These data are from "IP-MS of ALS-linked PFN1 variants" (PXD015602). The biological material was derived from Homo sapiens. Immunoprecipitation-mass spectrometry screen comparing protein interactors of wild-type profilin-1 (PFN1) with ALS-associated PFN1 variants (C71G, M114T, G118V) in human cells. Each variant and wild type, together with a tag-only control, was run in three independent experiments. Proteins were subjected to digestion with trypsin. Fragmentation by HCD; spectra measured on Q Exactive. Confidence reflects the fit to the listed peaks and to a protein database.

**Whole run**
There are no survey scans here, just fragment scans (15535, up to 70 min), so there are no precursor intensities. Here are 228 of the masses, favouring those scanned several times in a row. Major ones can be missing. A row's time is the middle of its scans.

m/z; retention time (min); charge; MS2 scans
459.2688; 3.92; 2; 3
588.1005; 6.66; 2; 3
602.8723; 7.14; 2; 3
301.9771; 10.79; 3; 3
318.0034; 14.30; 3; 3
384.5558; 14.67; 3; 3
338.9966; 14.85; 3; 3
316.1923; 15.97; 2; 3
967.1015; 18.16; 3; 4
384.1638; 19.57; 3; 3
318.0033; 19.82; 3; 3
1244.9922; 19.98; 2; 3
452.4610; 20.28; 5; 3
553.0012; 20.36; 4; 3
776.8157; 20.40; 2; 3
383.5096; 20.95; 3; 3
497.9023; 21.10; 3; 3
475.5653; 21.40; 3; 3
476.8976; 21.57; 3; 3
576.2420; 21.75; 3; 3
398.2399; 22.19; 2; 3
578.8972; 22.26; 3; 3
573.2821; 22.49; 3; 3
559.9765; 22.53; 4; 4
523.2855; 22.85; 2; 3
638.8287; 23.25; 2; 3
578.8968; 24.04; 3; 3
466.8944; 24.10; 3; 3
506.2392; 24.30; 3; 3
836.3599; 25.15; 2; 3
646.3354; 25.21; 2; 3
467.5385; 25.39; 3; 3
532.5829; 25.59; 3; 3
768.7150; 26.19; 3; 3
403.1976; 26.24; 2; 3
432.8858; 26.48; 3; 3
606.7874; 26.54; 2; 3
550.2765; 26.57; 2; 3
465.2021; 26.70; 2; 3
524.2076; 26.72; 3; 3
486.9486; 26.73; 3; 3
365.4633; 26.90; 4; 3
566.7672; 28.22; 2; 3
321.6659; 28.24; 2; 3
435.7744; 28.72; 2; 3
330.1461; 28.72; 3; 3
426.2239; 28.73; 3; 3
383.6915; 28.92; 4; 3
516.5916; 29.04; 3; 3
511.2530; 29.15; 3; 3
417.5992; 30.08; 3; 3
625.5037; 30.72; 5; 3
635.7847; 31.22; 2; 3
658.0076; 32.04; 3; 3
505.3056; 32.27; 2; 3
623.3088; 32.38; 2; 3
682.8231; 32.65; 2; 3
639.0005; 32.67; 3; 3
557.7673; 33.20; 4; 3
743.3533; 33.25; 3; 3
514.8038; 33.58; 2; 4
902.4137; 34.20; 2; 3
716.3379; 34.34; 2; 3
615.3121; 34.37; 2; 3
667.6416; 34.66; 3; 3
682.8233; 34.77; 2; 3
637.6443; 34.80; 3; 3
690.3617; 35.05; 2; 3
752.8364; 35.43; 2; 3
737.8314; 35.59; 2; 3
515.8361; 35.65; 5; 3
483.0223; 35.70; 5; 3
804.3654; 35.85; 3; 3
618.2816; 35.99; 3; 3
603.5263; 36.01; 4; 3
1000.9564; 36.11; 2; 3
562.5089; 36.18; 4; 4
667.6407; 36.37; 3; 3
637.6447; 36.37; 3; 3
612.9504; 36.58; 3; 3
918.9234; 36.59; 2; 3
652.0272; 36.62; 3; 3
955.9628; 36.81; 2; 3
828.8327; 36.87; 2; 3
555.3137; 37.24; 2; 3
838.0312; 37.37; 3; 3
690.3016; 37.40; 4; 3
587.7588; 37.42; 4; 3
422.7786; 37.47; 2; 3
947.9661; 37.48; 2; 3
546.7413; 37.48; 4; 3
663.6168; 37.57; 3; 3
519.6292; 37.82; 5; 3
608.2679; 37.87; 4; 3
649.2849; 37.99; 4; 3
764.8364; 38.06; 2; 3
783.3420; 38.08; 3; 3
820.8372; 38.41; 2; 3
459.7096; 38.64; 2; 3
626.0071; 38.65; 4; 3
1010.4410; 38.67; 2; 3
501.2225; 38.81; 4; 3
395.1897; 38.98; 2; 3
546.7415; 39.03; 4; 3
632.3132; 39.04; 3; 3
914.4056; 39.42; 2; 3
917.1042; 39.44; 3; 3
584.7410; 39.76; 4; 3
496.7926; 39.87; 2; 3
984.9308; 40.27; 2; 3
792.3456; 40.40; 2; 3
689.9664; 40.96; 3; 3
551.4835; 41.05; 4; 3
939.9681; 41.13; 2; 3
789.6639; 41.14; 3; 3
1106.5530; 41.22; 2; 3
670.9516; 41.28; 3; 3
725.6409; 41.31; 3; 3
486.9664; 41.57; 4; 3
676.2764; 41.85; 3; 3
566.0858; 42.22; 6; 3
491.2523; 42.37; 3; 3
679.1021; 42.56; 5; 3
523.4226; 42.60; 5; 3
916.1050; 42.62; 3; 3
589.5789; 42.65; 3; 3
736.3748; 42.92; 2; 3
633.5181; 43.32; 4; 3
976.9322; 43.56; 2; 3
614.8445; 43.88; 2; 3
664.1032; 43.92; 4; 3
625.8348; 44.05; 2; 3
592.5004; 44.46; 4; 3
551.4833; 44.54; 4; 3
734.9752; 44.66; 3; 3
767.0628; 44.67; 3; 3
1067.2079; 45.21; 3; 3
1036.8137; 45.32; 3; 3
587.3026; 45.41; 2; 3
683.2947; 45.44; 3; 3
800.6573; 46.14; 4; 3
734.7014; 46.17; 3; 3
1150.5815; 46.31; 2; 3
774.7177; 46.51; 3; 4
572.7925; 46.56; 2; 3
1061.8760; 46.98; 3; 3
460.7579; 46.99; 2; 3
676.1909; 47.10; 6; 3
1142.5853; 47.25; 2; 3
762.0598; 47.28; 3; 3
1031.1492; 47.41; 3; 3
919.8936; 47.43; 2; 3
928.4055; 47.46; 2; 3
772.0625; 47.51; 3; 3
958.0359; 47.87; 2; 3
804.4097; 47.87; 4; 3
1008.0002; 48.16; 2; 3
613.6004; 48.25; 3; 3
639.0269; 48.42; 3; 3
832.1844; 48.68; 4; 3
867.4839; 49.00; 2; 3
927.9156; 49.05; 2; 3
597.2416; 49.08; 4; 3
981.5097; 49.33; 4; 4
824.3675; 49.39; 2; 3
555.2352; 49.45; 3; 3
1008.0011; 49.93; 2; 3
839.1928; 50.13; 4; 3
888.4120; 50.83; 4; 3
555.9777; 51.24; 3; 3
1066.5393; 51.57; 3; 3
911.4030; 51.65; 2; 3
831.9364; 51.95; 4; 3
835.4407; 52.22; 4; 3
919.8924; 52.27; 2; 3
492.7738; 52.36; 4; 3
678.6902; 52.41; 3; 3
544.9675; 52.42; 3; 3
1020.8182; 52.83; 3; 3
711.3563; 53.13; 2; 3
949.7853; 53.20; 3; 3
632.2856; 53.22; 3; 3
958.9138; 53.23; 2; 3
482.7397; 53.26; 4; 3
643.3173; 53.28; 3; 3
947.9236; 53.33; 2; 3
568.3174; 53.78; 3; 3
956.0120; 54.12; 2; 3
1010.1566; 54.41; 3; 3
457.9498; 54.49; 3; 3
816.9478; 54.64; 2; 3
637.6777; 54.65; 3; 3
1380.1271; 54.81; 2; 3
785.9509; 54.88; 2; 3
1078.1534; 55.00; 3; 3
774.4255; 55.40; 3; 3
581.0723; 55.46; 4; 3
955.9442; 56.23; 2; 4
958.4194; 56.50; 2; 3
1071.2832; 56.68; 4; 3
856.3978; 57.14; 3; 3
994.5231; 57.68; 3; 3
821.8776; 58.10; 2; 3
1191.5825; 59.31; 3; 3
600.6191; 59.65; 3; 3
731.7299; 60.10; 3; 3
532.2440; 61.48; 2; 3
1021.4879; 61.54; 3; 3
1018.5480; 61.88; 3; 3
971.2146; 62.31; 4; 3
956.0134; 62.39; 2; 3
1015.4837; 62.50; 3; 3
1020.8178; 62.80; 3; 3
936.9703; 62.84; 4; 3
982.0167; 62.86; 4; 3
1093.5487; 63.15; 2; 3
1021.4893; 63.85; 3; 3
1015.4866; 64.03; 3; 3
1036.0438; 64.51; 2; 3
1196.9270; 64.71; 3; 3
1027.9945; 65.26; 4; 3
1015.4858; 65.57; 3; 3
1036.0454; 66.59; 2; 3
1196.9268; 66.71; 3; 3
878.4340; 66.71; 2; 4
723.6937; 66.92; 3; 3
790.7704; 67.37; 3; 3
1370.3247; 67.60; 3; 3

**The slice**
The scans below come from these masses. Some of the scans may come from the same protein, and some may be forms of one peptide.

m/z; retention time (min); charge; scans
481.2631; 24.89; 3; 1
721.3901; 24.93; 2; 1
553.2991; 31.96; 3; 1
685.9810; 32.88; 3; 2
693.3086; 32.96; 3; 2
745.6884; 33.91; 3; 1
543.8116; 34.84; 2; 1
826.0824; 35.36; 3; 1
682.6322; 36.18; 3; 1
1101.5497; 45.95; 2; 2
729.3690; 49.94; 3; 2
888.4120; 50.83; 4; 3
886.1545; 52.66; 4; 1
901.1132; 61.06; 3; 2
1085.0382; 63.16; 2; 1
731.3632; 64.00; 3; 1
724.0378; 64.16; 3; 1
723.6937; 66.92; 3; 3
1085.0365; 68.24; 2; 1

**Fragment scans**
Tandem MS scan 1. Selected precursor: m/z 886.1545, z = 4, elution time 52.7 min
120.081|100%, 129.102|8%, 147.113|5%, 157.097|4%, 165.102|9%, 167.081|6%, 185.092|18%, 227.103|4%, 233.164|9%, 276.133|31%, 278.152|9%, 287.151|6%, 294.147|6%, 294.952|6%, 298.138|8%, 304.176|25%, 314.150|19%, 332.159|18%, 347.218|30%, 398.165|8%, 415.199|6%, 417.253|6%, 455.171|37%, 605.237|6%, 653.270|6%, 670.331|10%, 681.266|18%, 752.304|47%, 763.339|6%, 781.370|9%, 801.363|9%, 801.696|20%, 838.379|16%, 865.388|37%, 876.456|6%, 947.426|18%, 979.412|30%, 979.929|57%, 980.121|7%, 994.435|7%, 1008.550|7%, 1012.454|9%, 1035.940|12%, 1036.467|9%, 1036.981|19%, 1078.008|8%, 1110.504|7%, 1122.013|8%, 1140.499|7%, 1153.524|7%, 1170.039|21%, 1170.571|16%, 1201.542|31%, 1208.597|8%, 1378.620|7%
Best candidate: FRC[+47.9847]PEALFQPSFLGMESC[+57.0215]GIHETTFNSIM[+15.9949]K - speculative; alternatively FRC[+47.9847]PEALFQPSFLGM[+15.9949]ESC[+57.0215]GIHETTFNSIMK - speculative
Positional isomers that this scan does not fully resolve.
From: Actin, cytoplasmic 1 (ACTB, P60709) (or a close relative), if the peptide is right
Peak assignments for the leading candidate: 147.113 = y1 +K; 294.147 = y2 +M[+15.9949]; 979.412 = y17++; 1201.542 = y21++; 801.363 = y21+++; 304.176 = b2 +FR; 455.171 = b3 +C[+47.9847]; 681.266 = b5 +PE; 752.304 = b6 +A; 865.388 = b7 +L; 1012.454 = b8 +F; 1140.499 = b9 +Q; 129.102 = y1-H2O; 947.426 = y17-CH4SO++; 287.151 = b2-NH3; 994.435 = b8-H2O; 653.270 = a5; 157.097 = int. PS-CO; 167.081 = int. PS-H2O; 185.092 = int. PS; 227.103 = int. PE; 276.133 = int. FQ; 298.138 = int. PEA; 314.150 = int. PSF-H2O; 332.159 = int. PSF; 120.081 = imm. F; 801.696 = y21+++ M+1

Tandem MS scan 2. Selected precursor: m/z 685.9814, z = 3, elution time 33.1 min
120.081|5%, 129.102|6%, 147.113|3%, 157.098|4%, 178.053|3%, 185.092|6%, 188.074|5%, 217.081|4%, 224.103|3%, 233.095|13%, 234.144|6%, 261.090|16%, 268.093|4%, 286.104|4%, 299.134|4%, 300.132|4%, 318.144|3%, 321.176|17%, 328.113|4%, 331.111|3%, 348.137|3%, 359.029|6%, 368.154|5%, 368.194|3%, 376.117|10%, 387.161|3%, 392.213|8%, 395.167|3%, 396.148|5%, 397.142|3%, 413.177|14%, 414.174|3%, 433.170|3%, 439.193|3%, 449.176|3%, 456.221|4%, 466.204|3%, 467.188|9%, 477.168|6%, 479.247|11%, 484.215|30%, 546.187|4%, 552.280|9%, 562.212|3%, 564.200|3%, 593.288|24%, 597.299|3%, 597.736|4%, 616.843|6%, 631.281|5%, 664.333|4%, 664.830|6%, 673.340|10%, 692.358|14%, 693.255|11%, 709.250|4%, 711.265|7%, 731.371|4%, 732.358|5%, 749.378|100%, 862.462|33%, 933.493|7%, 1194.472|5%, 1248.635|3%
Best candidate: MEDTSFPSGGNAIGVNSASSK - firm
From: Protein enabled homolog (ENAH, Q8N8S7)
Peak assignments: 147.113 = y1 +K; 234.144 = y2 +S; 321.176 = y3 +S; 392.213 = y4 +A; 479.247 = y5 +S; 593.288 = y6 +N; 692.358 = y7 +V; 749.378 = y8 +G; 862.462 = y9 +I; 933.493 = y10 +A; 673.340 = y15++; 261.090 = b2 +ME; 376.117 = b3 +D; 477.168 = b4 +T; 564.200 = b5 +S; 711.265 = b6 +F; 1194.472 = b12; 129.102 = y1-H2O; 731.371 = y8-H2O; 732.358 = y8-NH3; 664.333 = y15-H2O++; 664.830 = y15-NH3++; 546.187 = b5-H2O; 693.255 = b6-H2O; 233.095 = a2; 157.098 = int. GV; 185.092 = int. PS; 217.081 = int. DT; 299.134 = int. PSGG; 300.132 = int. GGNA; 413.177 = int. PSGGN; 484.215 = int. PSGGNA; 120.081 = imm. F

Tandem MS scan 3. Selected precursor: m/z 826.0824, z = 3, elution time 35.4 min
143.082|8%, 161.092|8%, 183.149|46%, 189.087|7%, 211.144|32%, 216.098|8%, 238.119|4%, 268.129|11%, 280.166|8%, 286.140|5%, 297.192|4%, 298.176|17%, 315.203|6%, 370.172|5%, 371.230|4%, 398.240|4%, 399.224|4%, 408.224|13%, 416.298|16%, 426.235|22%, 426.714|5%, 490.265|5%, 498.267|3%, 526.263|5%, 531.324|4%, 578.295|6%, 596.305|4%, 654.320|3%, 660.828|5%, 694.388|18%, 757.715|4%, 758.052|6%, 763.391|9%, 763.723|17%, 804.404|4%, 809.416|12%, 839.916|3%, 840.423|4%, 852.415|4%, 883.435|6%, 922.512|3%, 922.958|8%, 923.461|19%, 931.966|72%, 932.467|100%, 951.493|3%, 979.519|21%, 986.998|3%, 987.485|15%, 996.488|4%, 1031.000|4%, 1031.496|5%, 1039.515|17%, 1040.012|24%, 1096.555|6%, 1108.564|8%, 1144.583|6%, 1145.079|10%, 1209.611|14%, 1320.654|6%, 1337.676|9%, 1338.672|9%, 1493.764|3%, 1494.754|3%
Best candidate: STPLSQPSANGVQTEGLDYDRLK - firm
From: Protein enabled homolog (ENAH, Q8N8S7)
Peak assignments: 416.298 = y3 +RLK; 531.324 = y4 +D; 694.388 = y5 +Y; 809.416 = y6 +D; 979.519 = y8 +GL; 490.265 = y8++; 1108.564 = y9 +E; 1209.611 = y10 +T; 1337.676 = y11 +Q; 1493.764 = y13 +GV; 804.404 = y14++ +N; 839.916 = y15++ +A; 883.435 = y16++ +S; 931.966 = y17++ +P; 1039.515 = y19++ +SQ; 1144.583 = y21++ +PL; 763.391 = y21+++; 189.087 = b2 +ST; 286.140 = b3 +P; 399.224 = b4 +L; 1320.654 = y11-NH3; 660.828 = y11-NH3++; 922.958 = y17-H2O++; 923.461 = y17-NH3++; 986.998 = y18-H2O++; 987.485 = y18-NH3++; 1031.000 = y19-NH3++; 268.129 = b3-H2O; 596.305 = b6-H2O; 852.415 = b9-NH3; 161.092 = a2; 371.230 = a4; 183.149 = int. PL-CO; 211.144 = int. PL; 216.098 = int. SQ; 280.166 = int. PLS-H2O; 298.176 = int. PLS; 370.172 = int. PSAN; 426.235 = int. PLSQ; 526.263 = int. PSANGV; 763.723 = y21+++ M+1; 840.423 = y15++ M+1; 932.467 = y17++ M+1; 1031.496 = y19-NH3++ M+1; 1040.012 = y19++ M+1; 1145.079 = y21++ M+1; 1338.672 = y11 M+1

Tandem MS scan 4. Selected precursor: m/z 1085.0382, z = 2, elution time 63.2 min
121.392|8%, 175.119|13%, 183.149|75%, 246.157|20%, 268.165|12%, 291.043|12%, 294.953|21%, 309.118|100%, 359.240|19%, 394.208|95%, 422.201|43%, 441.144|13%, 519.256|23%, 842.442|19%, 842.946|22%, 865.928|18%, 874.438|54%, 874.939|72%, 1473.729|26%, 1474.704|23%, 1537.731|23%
Best candidate: GN[-17.0265]GPLPLGGSGLM[+15.9949]EEMSALLAR - speculative; alternatively GN[-17.0265]GPLPLGGSGLMEEM[+15.9949]SALLAR - speculative
Positional isomers that this scan does not fully resolve.
From: Protein enabled homolog (ENAH, Q8N8S7), if the peptide is right
Peak assignments for the leading candidate: 175.119 = y1 +R; 246.157 = y2 +A; 359.240 = y3 +L; 1537.731 = y15; 874.438 = y17++ +PL; 309.118 = b4; 422.201 = b5 +L; 519.256 = b6 +P; 1473.729 = y15-CH4SO; 842.442 = y17-CH4SO++; 865.928 = y17-NH3++; 394.208 = a5; 268.165 = int. GPL; 842.946 = y17-CH4SO++ M+1; 874.939 = y17++ M+1

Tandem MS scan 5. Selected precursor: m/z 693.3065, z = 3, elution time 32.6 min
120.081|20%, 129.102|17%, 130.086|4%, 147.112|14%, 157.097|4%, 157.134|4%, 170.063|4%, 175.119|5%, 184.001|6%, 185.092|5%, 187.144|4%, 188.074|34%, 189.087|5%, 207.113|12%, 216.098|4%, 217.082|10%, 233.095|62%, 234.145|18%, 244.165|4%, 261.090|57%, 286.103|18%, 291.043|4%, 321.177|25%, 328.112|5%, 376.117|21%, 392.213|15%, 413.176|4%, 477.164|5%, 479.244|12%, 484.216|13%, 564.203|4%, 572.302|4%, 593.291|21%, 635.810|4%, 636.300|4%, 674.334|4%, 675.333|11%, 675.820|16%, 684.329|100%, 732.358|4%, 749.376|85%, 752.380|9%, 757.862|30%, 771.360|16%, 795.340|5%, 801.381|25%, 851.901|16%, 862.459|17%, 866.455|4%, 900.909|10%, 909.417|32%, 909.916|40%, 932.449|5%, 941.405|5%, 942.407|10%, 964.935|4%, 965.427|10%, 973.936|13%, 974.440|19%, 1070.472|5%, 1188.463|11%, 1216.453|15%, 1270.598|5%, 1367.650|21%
Best candidate: no peptide assigned

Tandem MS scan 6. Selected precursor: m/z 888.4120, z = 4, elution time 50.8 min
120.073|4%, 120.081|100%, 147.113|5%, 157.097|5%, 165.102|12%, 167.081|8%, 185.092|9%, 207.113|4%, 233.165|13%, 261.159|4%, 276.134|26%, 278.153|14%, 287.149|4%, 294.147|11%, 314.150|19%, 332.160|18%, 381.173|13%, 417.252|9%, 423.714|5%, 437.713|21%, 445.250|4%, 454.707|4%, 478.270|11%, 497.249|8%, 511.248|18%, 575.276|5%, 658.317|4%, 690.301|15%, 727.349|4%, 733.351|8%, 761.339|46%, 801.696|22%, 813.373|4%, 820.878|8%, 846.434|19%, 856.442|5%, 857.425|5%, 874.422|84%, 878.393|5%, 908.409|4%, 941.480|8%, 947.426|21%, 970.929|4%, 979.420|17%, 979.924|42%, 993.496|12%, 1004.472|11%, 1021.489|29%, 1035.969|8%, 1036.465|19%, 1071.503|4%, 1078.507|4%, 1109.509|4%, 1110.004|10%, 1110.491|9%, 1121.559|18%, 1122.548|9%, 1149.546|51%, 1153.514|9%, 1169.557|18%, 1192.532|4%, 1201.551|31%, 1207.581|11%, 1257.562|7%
Best candidate: FRC[+57.0215]PEALFQPSFLGM[+15.9949]ESC[+57.0215]GIHETTFNSIMK - good
From: Actin, cytoplasmic 1 (ACTB, P60709) (or a close relative)
Peak assignments: 147.113 = y1 +K; 278.153 = y2 +M; 478.270 = y4 +SI; 941.480 = y8; 1207.581 = y10 +HE; 979.420 = y17++; 1035.969 = y18++ +L; 1109.509 = y19++ +F; 1201.551 = y21++ +PS; 690.301 = b5; 761.339 = b6 +A; 381.173 = b6++; 874.422 = b7 +L; 437.713 = b7++; 1021.489 = b8 +F; 511.248 = b8++; 1149.546 = b9 +Q; 575.276 = b9++; 947.426 = y17-CH4SO++; 1192.532 = y21-H2O++; 287.149 = b2-NH3; 1004.472 = b8-NH3; 658.317 = b11-H2O++; 846.434 = a7; 993.496 = a8; 1121.559 = a9; 157.097 = int. PS-CO; 167.081 = int. PS-H2O; 185.092 = int. PS; 233.165 = int. LF-CO; 261.159 = int. LF; 276.134 = int. FQ; 314.150 = int. PSF-H2O; 332.160 = int. PSF; 120.081 = imm. F; 1036.465 = y18++ M+1; 1110.004 = y19++ M+1

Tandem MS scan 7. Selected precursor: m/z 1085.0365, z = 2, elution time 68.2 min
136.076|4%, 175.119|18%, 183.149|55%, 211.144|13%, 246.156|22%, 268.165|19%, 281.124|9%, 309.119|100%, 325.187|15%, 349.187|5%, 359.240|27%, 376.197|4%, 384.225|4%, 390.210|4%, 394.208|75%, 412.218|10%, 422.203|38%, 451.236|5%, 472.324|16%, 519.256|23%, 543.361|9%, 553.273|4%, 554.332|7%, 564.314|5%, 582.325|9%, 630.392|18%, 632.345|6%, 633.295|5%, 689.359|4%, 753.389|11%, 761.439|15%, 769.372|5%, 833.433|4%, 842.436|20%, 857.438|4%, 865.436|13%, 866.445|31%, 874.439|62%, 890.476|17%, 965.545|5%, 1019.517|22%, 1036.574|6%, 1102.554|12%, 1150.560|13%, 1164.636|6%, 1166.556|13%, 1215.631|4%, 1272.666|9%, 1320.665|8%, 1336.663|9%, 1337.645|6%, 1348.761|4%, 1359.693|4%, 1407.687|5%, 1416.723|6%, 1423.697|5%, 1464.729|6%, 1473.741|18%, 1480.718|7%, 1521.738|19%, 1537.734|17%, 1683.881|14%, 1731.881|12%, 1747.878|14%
Best candidate: GN[-17.0265]GPLPLGGSGLM[+15.9949]EEMSALLAR - fair
From: Protein enabled homolog (ENAH, Q8N8S7), if the peptide is right
Peak assignments: 175.119 = y1 +R; 246.156 = y2 +A; 359.240 = y3 +L; 472.324 = y4 +L; 543.361 = y5 +A; 630.392 = y6 +S; 761.439 = y7 +M; 890.476 = y8 +E; 1019.517 = y9 +E; 1166.556 = y10 +M[+15.9949]; 1336.663 = y12 +GL; 1423.697 = y13 +S; 1480.718 = y14 +G; 1537.734 = y15 +G; 769.372 = y15++; 1747.878 = y17 +PL; 874.439 = y17++; 309.119 = b4; 422.203 = b5 +L; 519.256 = b6 +P; 632.345 = b7 +L; 689.359 = b8 +G; 1150.560 = b13; 1102.554 = y10-CH4SO; 1272.666 = y12-CH4SO; 1359.693 = y13-CH4SO; 1416.723 = y14-CH4SO; 1473.741 = y15-CH4SO; 1683.881 = y17-CH4SO; 842.436 = y17-CH4SO++; 865.436 = y17-H2O++; 281.124 = a4; 394.208 = a5; 183.149 = int. PL-CO; 211.144 = int. PL; 268.165 = int. GPL; 325.187 = int. PLGG; 412.218 = int. PLGGS

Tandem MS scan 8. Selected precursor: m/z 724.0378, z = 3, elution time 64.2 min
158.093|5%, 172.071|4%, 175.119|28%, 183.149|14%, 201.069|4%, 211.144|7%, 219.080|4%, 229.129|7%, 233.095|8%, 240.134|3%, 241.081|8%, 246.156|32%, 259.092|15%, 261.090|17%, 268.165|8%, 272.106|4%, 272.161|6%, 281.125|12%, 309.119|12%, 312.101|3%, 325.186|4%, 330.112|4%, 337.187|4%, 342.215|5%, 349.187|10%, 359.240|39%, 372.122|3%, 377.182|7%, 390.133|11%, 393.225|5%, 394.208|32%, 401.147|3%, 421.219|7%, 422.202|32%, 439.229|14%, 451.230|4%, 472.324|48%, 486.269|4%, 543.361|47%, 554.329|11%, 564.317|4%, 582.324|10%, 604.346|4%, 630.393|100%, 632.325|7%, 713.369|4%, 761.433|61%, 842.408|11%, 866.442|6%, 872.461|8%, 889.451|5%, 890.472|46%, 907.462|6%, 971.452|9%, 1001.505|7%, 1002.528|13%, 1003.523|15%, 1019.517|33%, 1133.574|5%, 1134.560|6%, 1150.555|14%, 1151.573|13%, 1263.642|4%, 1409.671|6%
Best candidate: GNGPLPLGGSGLMEEMSALLAR - firm
From: Protein enabled homolog (ENAH, Q8N8S7)
Peak assignments: 175.119 = y1 +R; 246.156 = y2 +A; 359.240 = y3 +L; 472.324 = y4 +L; 543.361 = y5 +A; 630.393 = y6 +S; 761.433 = y7 +M; 890.472 = y8 +E; 1019.517 = y9 +E; 1150.555 = y10 +M; 1263.642 = y11 +L; 632.325 = y11++; 866.442 = y17++; 172.071 = b2 +GN; 439.229 = b5 +GPL; 907.462 = b11; 1409.671 = b15; 158.093 = y1-NH3; 229.129 = y2-NH3; 342.215 = y3-NH3; 872.461 = y8-H2O; 1001.505 = y9-H2O; 309.119 = b4-NH3; 421.219 = b5-H2O; 422.202 = b5-NH3; 889.451 = b11-H2O; 1002.528 = b12-H2O; 1003.523 = b12-NH3; 1133.574 = b13-H2O; 1134.560 = b13-NH3; 183.149 = int. PL-CO; 201.069 = int. MS-H2O; 211.144 = int. PL; 219.080 = int. MS; 233.095 = int. ME-CO; 241.081 = int. EE-H2O; 259.092 = int. EE; 261.090 = int. ME; 268.165 = int. GPL; 272.161 = int. SAL; 325.186 = int. PLGG; 372.122 = int. MEE-H2O; 390.133 = int. MEE

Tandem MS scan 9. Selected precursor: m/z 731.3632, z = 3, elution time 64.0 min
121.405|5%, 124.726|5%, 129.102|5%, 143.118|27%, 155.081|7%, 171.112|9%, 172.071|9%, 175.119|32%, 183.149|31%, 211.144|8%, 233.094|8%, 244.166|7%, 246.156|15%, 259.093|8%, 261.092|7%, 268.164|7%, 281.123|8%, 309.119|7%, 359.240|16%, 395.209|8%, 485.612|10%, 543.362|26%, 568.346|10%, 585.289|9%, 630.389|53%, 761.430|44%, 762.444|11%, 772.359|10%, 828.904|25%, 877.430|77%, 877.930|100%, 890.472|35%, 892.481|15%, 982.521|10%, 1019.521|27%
Compared with scan 8, the neutral mass is about 21.98 Da heavier. Shared peaks include that scan's b2, y1, y2, y3, y5, y6, y7 and y8. Moved by the same mass, divided by the ion's charge: scan 8's y17++ to 877.430.
Best candidate: GNGPLPLGGSGLMEEMSALLAR plus a sodium ion in place of a proton (+21.982 Da), site not determined - good
From: Protein enabled homolog (ENAH, Q8N8S7)
Peak assignments: 175.119 = y1 +R; 246.156 = y2 +A; 359.240 = y3 +L; 543.362 = y5 +AL; 630.389 = y6 +S; 761.430 = y7 +M; 890.472 = y8 +E; 772.359 = y15++; 828.904 = y16++ +L; 877.430 = y17++ +P; 172.071 = b2 +GN; 309.119 = b4-NH3; 143.118 = int. LG-CO; 155.081 = int. GP; 171.112 = int. LG; 183.149 = int. PL-CO; 211.144 = int. PL; 233.094 = int. EM-CO; 261.092 = int. EM; 268.164 = int. GPL; 877.930 = y17++ M+1

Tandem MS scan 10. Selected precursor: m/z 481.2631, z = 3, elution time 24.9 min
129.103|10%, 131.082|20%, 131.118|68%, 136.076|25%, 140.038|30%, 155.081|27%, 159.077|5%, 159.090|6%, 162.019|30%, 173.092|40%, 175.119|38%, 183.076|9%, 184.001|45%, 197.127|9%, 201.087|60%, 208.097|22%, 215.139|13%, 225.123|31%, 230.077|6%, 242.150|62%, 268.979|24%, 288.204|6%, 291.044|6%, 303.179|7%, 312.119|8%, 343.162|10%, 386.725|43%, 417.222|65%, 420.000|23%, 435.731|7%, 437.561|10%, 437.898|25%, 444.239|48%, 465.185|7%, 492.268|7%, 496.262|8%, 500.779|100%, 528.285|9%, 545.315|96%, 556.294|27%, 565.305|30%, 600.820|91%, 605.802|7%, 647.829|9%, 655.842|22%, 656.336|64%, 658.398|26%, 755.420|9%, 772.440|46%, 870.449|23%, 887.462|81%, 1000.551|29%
Best candidate: LQAEIDNIKNQR - firm
From: Keratin, type II cytoskeletal 7 (KRT7, P08729) (or a close relative)
Peak assignments: 175.119 = y1 +R; 303.179 = y2 +Q; 417.222 = y3 +N; 545.315 = y4 +K; 658.398 = y5 +I; 772.440 = y6 +N; 386.725 = y6++; 887.462 = y7 +D; 444.239 = y7++; 1000.551 = y8 +I; 500.779 = y8++; 565.305 = y9++ +E; 600.820 = y10++ +A; 242.150 = b2 +LQ; 528.285 = y4-NH3; 755.420 = y6-NH3; 870.449 = y7-NH3; 435.731 = y7-NH3++; 492.268 = y8-NH3++; 556.294 = y9-H2O++; 655.842 = y11-H2O++; 656.336 = y11-NH3++; 225.123 = b2-NH3; 173.092 = int. AE-CO; 183.076 = int. AE-H2O; 201.087 = int. AE; 230.077 = int. DN; 343.162 = int. IDN

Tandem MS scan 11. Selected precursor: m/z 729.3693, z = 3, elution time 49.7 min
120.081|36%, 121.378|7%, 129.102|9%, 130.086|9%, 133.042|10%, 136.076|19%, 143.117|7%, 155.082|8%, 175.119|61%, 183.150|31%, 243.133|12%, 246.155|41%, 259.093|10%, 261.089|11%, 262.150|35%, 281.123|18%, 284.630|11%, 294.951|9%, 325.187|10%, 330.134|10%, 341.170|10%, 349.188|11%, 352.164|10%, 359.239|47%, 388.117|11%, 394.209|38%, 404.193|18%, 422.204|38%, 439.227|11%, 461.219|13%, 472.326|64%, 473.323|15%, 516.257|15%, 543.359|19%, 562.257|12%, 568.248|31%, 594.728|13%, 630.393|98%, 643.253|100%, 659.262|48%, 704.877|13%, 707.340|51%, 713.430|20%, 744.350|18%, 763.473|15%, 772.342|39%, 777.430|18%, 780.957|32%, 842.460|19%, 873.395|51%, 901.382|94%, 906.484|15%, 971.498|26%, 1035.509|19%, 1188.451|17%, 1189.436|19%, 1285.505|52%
Compared with scan 8, the neutral mass is about 15.99 Da heavier. Recurring here: scan 8's b5, y1, y2, y3, y4, y5 and y6. Moved by the same mass: that scan's y7 to 777.430, y8 to 906.484, y9 to 1035.509.
Best candidate: GNGPLPLGGSGLMEEM[+15.9949]SALLAR - good
From: Protein enabled homolog (ENAH, Q8N8S7)
Peak assignments: 175.119 = y1 +R; 246.155 = y2 +A; 359.239 = y3 +L; 472.326 = y4 +L; 543.359 = y5 +A; 630.393 = y6 +S; 777.430 = y7 +M[+15.9949]; 906.484 = y8 +E; 1035.509 = y9 +E; 439.227 = b5; 713.430 = y7-CH4SO; 422.204 = b5-NH3; 325.187 = int. PLGG

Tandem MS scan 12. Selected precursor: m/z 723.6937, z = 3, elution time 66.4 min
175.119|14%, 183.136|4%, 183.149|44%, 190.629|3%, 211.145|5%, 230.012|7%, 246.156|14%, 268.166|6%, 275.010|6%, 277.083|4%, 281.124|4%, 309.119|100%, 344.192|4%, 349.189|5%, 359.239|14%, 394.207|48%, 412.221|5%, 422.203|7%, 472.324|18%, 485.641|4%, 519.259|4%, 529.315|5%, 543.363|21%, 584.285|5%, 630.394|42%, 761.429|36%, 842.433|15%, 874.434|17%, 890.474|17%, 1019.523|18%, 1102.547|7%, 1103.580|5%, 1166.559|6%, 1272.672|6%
Relative to scan 11, this peptide measures about 17.03 Da lighter. Recurring here: scan 11's y1, y2, y3, y4, y5 and y6. Shifted by that mass: that scan's b5 to 422.203.
Best candidate: GN[-17.0265]GPLPLGGSGLM[+15.9949]EEMSALLAR - fair
From: Protein enabled homolog (ENAH, Q8N8S7), if the peptide is right
Peak assignments: 175.119 = y1 +R; 246.156 = y2 +A; 359.239 = y3 +L; 472.324 = y4 +L; 543.363 = y5 +A; 630.394 = y6 +S; 761.429 = y7 +M; 890.474 = y8 +E; 1019.523 = y9 +E; 1166.559 = y10 +M[+15.9949]; 874.434 = y17++; 309.119 = b4; 422.203 = b5 +L; 519.259 = b6 +P; 281.124 = a4; 394.207 = a5; 183.149 = int. PL-CO; 211.145 = int. PL; 268.166 = int. GPL; 277.083 = int. M[+15.9949]E; 412.221 = int. PLGGS

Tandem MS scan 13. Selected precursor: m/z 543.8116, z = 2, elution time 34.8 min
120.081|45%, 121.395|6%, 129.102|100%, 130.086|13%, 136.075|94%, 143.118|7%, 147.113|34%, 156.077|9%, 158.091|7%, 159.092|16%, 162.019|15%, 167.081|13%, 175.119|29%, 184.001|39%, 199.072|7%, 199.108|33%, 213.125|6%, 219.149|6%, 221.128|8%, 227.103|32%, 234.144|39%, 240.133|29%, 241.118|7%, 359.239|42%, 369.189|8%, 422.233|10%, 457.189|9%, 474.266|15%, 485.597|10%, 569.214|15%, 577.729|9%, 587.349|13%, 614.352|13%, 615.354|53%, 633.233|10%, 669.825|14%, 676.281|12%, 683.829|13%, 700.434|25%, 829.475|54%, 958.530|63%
Best candidate: KEELIDAIR - good; alternatively KEEIIDAIR - speculative
The sequence fits with Ile and with Leu.
From: Protein enabled homolog (ENAH, Q8N8S7) (or a close relative)
Peak assignments for the leading candidate: 175.119 = y1 +R; 359.239 = y3 +AI; 474.266 = y4 +D; 587.349 = y5 +I; 700.434 = y6 +L; 829.475 = y7 +E; 158.091 = y1-NH3; 240.133 = b2-H2O; 241.118 = b2-NH3

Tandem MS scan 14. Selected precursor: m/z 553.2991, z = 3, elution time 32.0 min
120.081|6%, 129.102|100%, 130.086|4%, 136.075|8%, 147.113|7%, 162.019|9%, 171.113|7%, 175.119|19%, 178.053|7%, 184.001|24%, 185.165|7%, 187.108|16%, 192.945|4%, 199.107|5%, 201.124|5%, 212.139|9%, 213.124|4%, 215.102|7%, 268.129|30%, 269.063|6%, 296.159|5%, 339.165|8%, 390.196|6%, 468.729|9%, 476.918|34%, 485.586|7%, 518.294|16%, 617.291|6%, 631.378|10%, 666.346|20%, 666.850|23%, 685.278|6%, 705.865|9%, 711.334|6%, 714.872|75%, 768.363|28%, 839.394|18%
Best candidate: KTPPTMEEILKNEK - good
From: NADH dehydrogenase [ubiquinone] 1 alpha subcomplex assembly factor 2 (NDUFAF2, Q8N183)
Peak assignments: 147.113 = y1 +K; 390.196 = y3 +NE; 518.294 = y4 +K; 631.378 = y5 +L; 666.346 = y11++; 714.872 = y12++ +P; 476.918 = y12+++; 129.102 = y1-H2O; 130.086 = y1-NH3; 705.865 = y12-H2O++; 212.139 = b2-H2O; 213.124 = b2-NH3; 768.363 = b7-NH3; 296.159 = int. TPP; 666.850 = y11++ M+1

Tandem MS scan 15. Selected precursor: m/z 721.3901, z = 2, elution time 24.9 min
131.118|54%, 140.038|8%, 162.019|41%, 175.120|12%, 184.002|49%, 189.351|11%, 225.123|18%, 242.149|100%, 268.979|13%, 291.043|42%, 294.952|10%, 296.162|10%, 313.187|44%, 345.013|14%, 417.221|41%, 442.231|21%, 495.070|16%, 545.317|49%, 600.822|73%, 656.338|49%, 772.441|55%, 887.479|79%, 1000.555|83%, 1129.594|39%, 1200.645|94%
Same neutral mass as scan 10, in a different charge state and at about the same time. Recurring here: that scan's b2, y1, y3, y4, y6, y7, y8 and y10++.
Best candidate: LQAEIDNIKNQR - firm
From: Keratin, type II cytoskeletal 7 (KRT7, P08729) (or a close relative)
Peak assignments: 175.120 = y1 +R; 417.221 = y3 +NQ; 545.317 = y4 +K; 772.441 = y6 +NI; 887.479 = y7 +D; 1000.555 = y8 +I; 1129.594 = y9 +E; 1200.645 = y10 +A; 600.822 = y10++; 242.149 = b2 +LQ; 313.187 = b3 +A; 442.231 = b4 +E; 656.338 = y11-NH3++; 225.123 = b2-NH3; 296.162 = b3-NH3

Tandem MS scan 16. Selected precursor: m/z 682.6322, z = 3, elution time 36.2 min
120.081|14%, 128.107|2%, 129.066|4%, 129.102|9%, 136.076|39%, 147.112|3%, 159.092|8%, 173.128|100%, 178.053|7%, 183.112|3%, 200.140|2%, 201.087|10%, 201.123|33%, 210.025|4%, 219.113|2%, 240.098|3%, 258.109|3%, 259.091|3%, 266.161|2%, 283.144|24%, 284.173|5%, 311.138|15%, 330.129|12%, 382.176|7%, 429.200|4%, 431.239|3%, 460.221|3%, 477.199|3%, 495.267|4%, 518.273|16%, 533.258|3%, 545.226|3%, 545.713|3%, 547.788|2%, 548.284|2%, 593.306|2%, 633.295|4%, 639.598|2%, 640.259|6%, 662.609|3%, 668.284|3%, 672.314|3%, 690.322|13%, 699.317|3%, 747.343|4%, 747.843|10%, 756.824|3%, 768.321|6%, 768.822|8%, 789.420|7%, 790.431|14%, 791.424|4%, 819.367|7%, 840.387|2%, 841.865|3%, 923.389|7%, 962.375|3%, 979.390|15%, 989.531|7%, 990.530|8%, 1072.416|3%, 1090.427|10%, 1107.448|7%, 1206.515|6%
Best candidate: TVYFAEEVQC[+57.0215]EGN[+0.9840]SFHK - firm
From: Cysteine and glycine-rich protein 1 (CSRP1, P21291)
Peak assignments: 147.112 = y1 +K; 284.173 = y2 +H; 431.239 = y3 +F; 518.273 = y4 +S; 633.295 = y5 +N[+0.9840]; 690.322 = y6 +G; 819.367 = y7 +E; 979.390 = y8 +C[+57.0215]; 1107.448 = y9 +Q; 1206.515 = y10 +V; 668.284 = y11++ +E; 768.321 = y13++ +AE; 841.865 = y14++ +F; 923.389 = y15++ +Y; 201.123 = b2 +TV; 840.387 = b7; 129.102 = y1-H2O; 266.161 = y2-H2O; 672.314 = y6-H2O; 962.375 = y8-NH3; 1090.427 = y9-NH3; 545.226 = y9-H2O++; 545.713 = y9-NH3++; 183.112 = b2-H2O; 173.128 = a2; 201.087 = int. AE; 219.113 = int. FA; 259.091 = int. EE; 283.144 = int. YF-CO; 311.138 = int. YF; 330.129 = int. AEE; 382.176 = int. YFA; 429.200 = int. AEEV; 477.199 = int. FAEE; 120.081 = imm. F; 136.076 = imm. Y; 768.822 = y13++ M+1

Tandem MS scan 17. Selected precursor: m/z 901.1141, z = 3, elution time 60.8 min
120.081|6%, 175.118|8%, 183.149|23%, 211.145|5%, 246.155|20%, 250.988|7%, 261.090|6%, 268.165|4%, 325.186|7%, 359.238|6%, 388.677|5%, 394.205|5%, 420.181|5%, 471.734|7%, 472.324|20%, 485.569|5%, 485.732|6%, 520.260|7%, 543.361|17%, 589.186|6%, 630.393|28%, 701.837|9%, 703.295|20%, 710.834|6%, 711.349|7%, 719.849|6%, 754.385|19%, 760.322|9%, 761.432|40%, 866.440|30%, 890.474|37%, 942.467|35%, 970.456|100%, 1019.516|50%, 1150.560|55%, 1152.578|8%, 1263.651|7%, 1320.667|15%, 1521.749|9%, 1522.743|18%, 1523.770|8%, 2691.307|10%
Compared with scan 8, this peptide measures about 531.23 Da heavier. Shared peaks include that scan's y5, y6, y7, y8, y9, y10, y11 and y17++. Moved by the same mass: that scan's b2 to 703.295 (b7 here), b5 to 970.456 (b10 here).
Best candidate: TDTGRGN[+0.9840]GPLPLGGSGLMEEMSALLAR - good
From: Protein enabled homolog (ENAH, Q8N8S7)
Peak assignments: 175.118 = y1 +R; 246.155 = y2 +A; 359.238 = y3 +L; 472.324 = y4 +L; 543.361 = y5 +A; 630.393 = y6 +S; 761.432 = y7 +M; 890.474 = y8 +E; 1019.516 = y9 +E; 1150.560 = y10 +M; 1263.651 = y11 +L; 1320.667 = y12 +G; 1521.749 = y15 +GGS; 866.440 = y17++ +PL; 703.295 = b7; 760.322 = b8 +G; 970.456 = b10 +PL; 485.732 = b10++; 719.849 = b16++; 420.181 = b9-H2O++; 942.467 = a10; 183.149 = int. PL-CO; 211.145 = int. PL; 261.090 = int. ME; 268.165 = int. GPL; 325.186 = int. PLGG

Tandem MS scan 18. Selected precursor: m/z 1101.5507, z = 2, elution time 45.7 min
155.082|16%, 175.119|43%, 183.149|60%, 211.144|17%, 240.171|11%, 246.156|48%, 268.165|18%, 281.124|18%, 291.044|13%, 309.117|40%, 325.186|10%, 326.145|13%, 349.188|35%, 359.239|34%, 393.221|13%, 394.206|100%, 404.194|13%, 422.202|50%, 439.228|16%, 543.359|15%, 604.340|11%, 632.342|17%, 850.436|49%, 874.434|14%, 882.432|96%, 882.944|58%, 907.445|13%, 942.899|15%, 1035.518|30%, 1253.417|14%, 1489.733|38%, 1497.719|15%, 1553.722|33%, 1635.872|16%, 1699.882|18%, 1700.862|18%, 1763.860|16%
Relative to scan 11, the neutral mass is about 16.00 Da heavier. The peaks in common include that scan's b5, y1, y2, y3, y5 and y9.
Best candidate: GNGPLPLGGSGLM[+15.9949]EEM[+15.9949]SALLAR - good
From: Protein enabled homolog (ENAH, Q8N8S7)
Peak assignments: 175.119 = y1 +R; 246.156 = y2 +A; 359.239 = y3 +L; 543.359 = y5 +AL; 1035.518 = y9; 1553.722 = y15; 1763.860 = y17 +PL; 882.432 = y17++; 326.145 = b4; 439.228 = b5 +L; 850.436 = b10; 1489.733 = y15-CH4SO; 309.117 = b4-NH3; 422.202 = b5-NH3; 632.342 = b7-NH3; 155.082 = int. GP; 183.149 = int. PL-CO; 211.144 = int. PL; 268.165 = int. GPL; 325.186 = int. PLGG

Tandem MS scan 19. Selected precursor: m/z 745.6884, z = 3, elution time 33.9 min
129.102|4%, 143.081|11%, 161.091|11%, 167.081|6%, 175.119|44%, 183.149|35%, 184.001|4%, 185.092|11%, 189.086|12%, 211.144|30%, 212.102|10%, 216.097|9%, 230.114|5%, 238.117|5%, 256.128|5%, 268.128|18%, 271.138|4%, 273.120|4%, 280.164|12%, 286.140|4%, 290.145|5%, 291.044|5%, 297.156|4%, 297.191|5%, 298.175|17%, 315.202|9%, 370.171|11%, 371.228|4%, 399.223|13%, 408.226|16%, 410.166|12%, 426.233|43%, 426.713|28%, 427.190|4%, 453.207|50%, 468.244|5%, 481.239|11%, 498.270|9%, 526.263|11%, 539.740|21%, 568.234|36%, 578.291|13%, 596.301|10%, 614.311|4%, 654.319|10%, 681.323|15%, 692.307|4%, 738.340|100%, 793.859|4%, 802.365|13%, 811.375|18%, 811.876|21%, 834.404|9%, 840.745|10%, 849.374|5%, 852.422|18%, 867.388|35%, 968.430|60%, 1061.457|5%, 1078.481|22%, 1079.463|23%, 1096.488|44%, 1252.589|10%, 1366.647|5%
Against scan 3, this peptide measures about 241.18 Da lighter. The peaks in common include that scan's b2, b3 and b4. Shifted by that mass: scan 3's y3 to 175.119 (y1 here), y4 to 290.145 (y2 here), y5 to 453.207 (y3 here), y6 to 568.234 (y4 here), y8 to 738.340 (y6 here).
Best candidate: STPLSQPSANGVQTEGLDYDR - firm
From: Protein enabled homolog (ENAH, Q8N8S7)
Peak assignments: 175.119 = y1 +R; 290.145 = y2 +D; 453.207 = y3 +Y; 568.234 = y4 +D; 681.323 = y5 +L; 738.340 = y6 +G; 867.388 = y7 +E; 968.430 = y8 +T; 1096.488 = y9 +Q; 1252.589 = y11 +GV; 811.375 = y15++; 189.086 = b2 +ST; 286.140 = b3 +P; 399.223 = b4 +L; 614.311 = b6 +SQ; 273.120 = y2-NH3; 849.374 = y7-H2O; 1078.481 = y9-H2O; 1079.463 = y9-NH3; 539.740 = y9-H2O++; 802.365 = y15-H2O++; 268.128 = b3-H2O; 468.244 = b5-H2O; 596.301 = b6-H2O; 161.091 = a2; 371.228 = a4; 167.081 = int. PS-H2O; 183.149 = int. PL-CO; 185.092 = int. PS; 211.144 = int. PL; 212.102 = int. QT-H2O; 216.097 = int. SQ; 230.114 = int. QT; 238.117 = int. PSA-H2O; 256.128 = int. PSA; 271.138 = int. NGV; 280.164 = int. PLS-H2O; 298.175 = int. PLS; 370.171 = int. PSAN; 426.233 = int. PLSQ; 427.190 = int. PSANG; 526.263 = int. PSANGV; 811.876 = y15++ M+1

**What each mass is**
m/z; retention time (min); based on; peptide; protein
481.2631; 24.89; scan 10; LQAEIDNIKNQR; KRT7 (or a close relative)
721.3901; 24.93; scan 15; LQAEIDNIKNQR; KRT7 (or a close relative)
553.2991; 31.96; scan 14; KTPPTMEEILKNEK; NDUFAF2
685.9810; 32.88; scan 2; MEDTSFPSGGNAIGVNSASSK; ENAH
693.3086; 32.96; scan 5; not assigned; -
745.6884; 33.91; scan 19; STPLSQPSANGVQTEGLDYDR; ENAH
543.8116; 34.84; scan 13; KEELIDAIR; ENAH (or a close relative)
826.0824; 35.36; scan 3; STPLSQPSANGVQTEGLDYDRLK; ENAH
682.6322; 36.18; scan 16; TVYFAEEVQC[+57.0215]EGN[+0.9840]SFHK; CSRP1
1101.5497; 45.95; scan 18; GNGPLPLGGSGLM[+15.9949]EEM[+15.9949]SALLAR; ENAH
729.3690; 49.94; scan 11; GNGPLPLGGSGLMEEM[+15.9949]SALLAR; ENAH
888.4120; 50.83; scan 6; FRC[+57.0215]PEALFQPSFLGM[+15.9949]ESC[+57.0215]GIHETTFNSIMK; ACTB (or a close relative)
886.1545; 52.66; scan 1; FRC[+47.9847]PEALFQPSFLGMESC[+57.0215]GIHETTFNSIM[+15.9949]K (only a guess); ACTB (or a close relative), if the peptide is right
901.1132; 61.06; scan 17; TDTGRGN[+0.9840]GPLPLGGSGLMEEMSALLAR; ENAH
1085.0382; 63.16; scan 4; GN[-17.0265]GPLPLGGSGLM[+15.9949]EEMSALLAR (only a guess); ENAH, if the peptide is right
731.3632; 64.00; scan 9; GNGPLPLGGSGLMEEMSALLAR with a sodium ion in place of a proton (+21.982 Da); the site is not settled; ENAH
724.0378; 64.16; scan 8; GNGPLPLGGSGLMEEMSALLAR; ENAH
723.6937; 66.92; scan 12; GN[-17.0265]GPLPLGGSGLM[+15.9949]EEMSALLAR (uncertain); ENAH, if the peptide is right
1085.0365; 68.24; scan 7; GN[-17.0265]GPLPLGGSGLM[+15.9949]EEMSALLAR (uncertain); ENAH, if the peptide is right

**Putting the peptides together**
- Scans 2, 3, 8, 9, 11, 13, 17, 18 and 19: 6 peptides of Protein enabled homolog (ENAH, Q8N8S7). These scans cover residues 407-454, 537-559 and 574-582 of its 591 residues. 1 of the peptides could also come from a close relative. Scans 4, 7 and 12 may belong here too.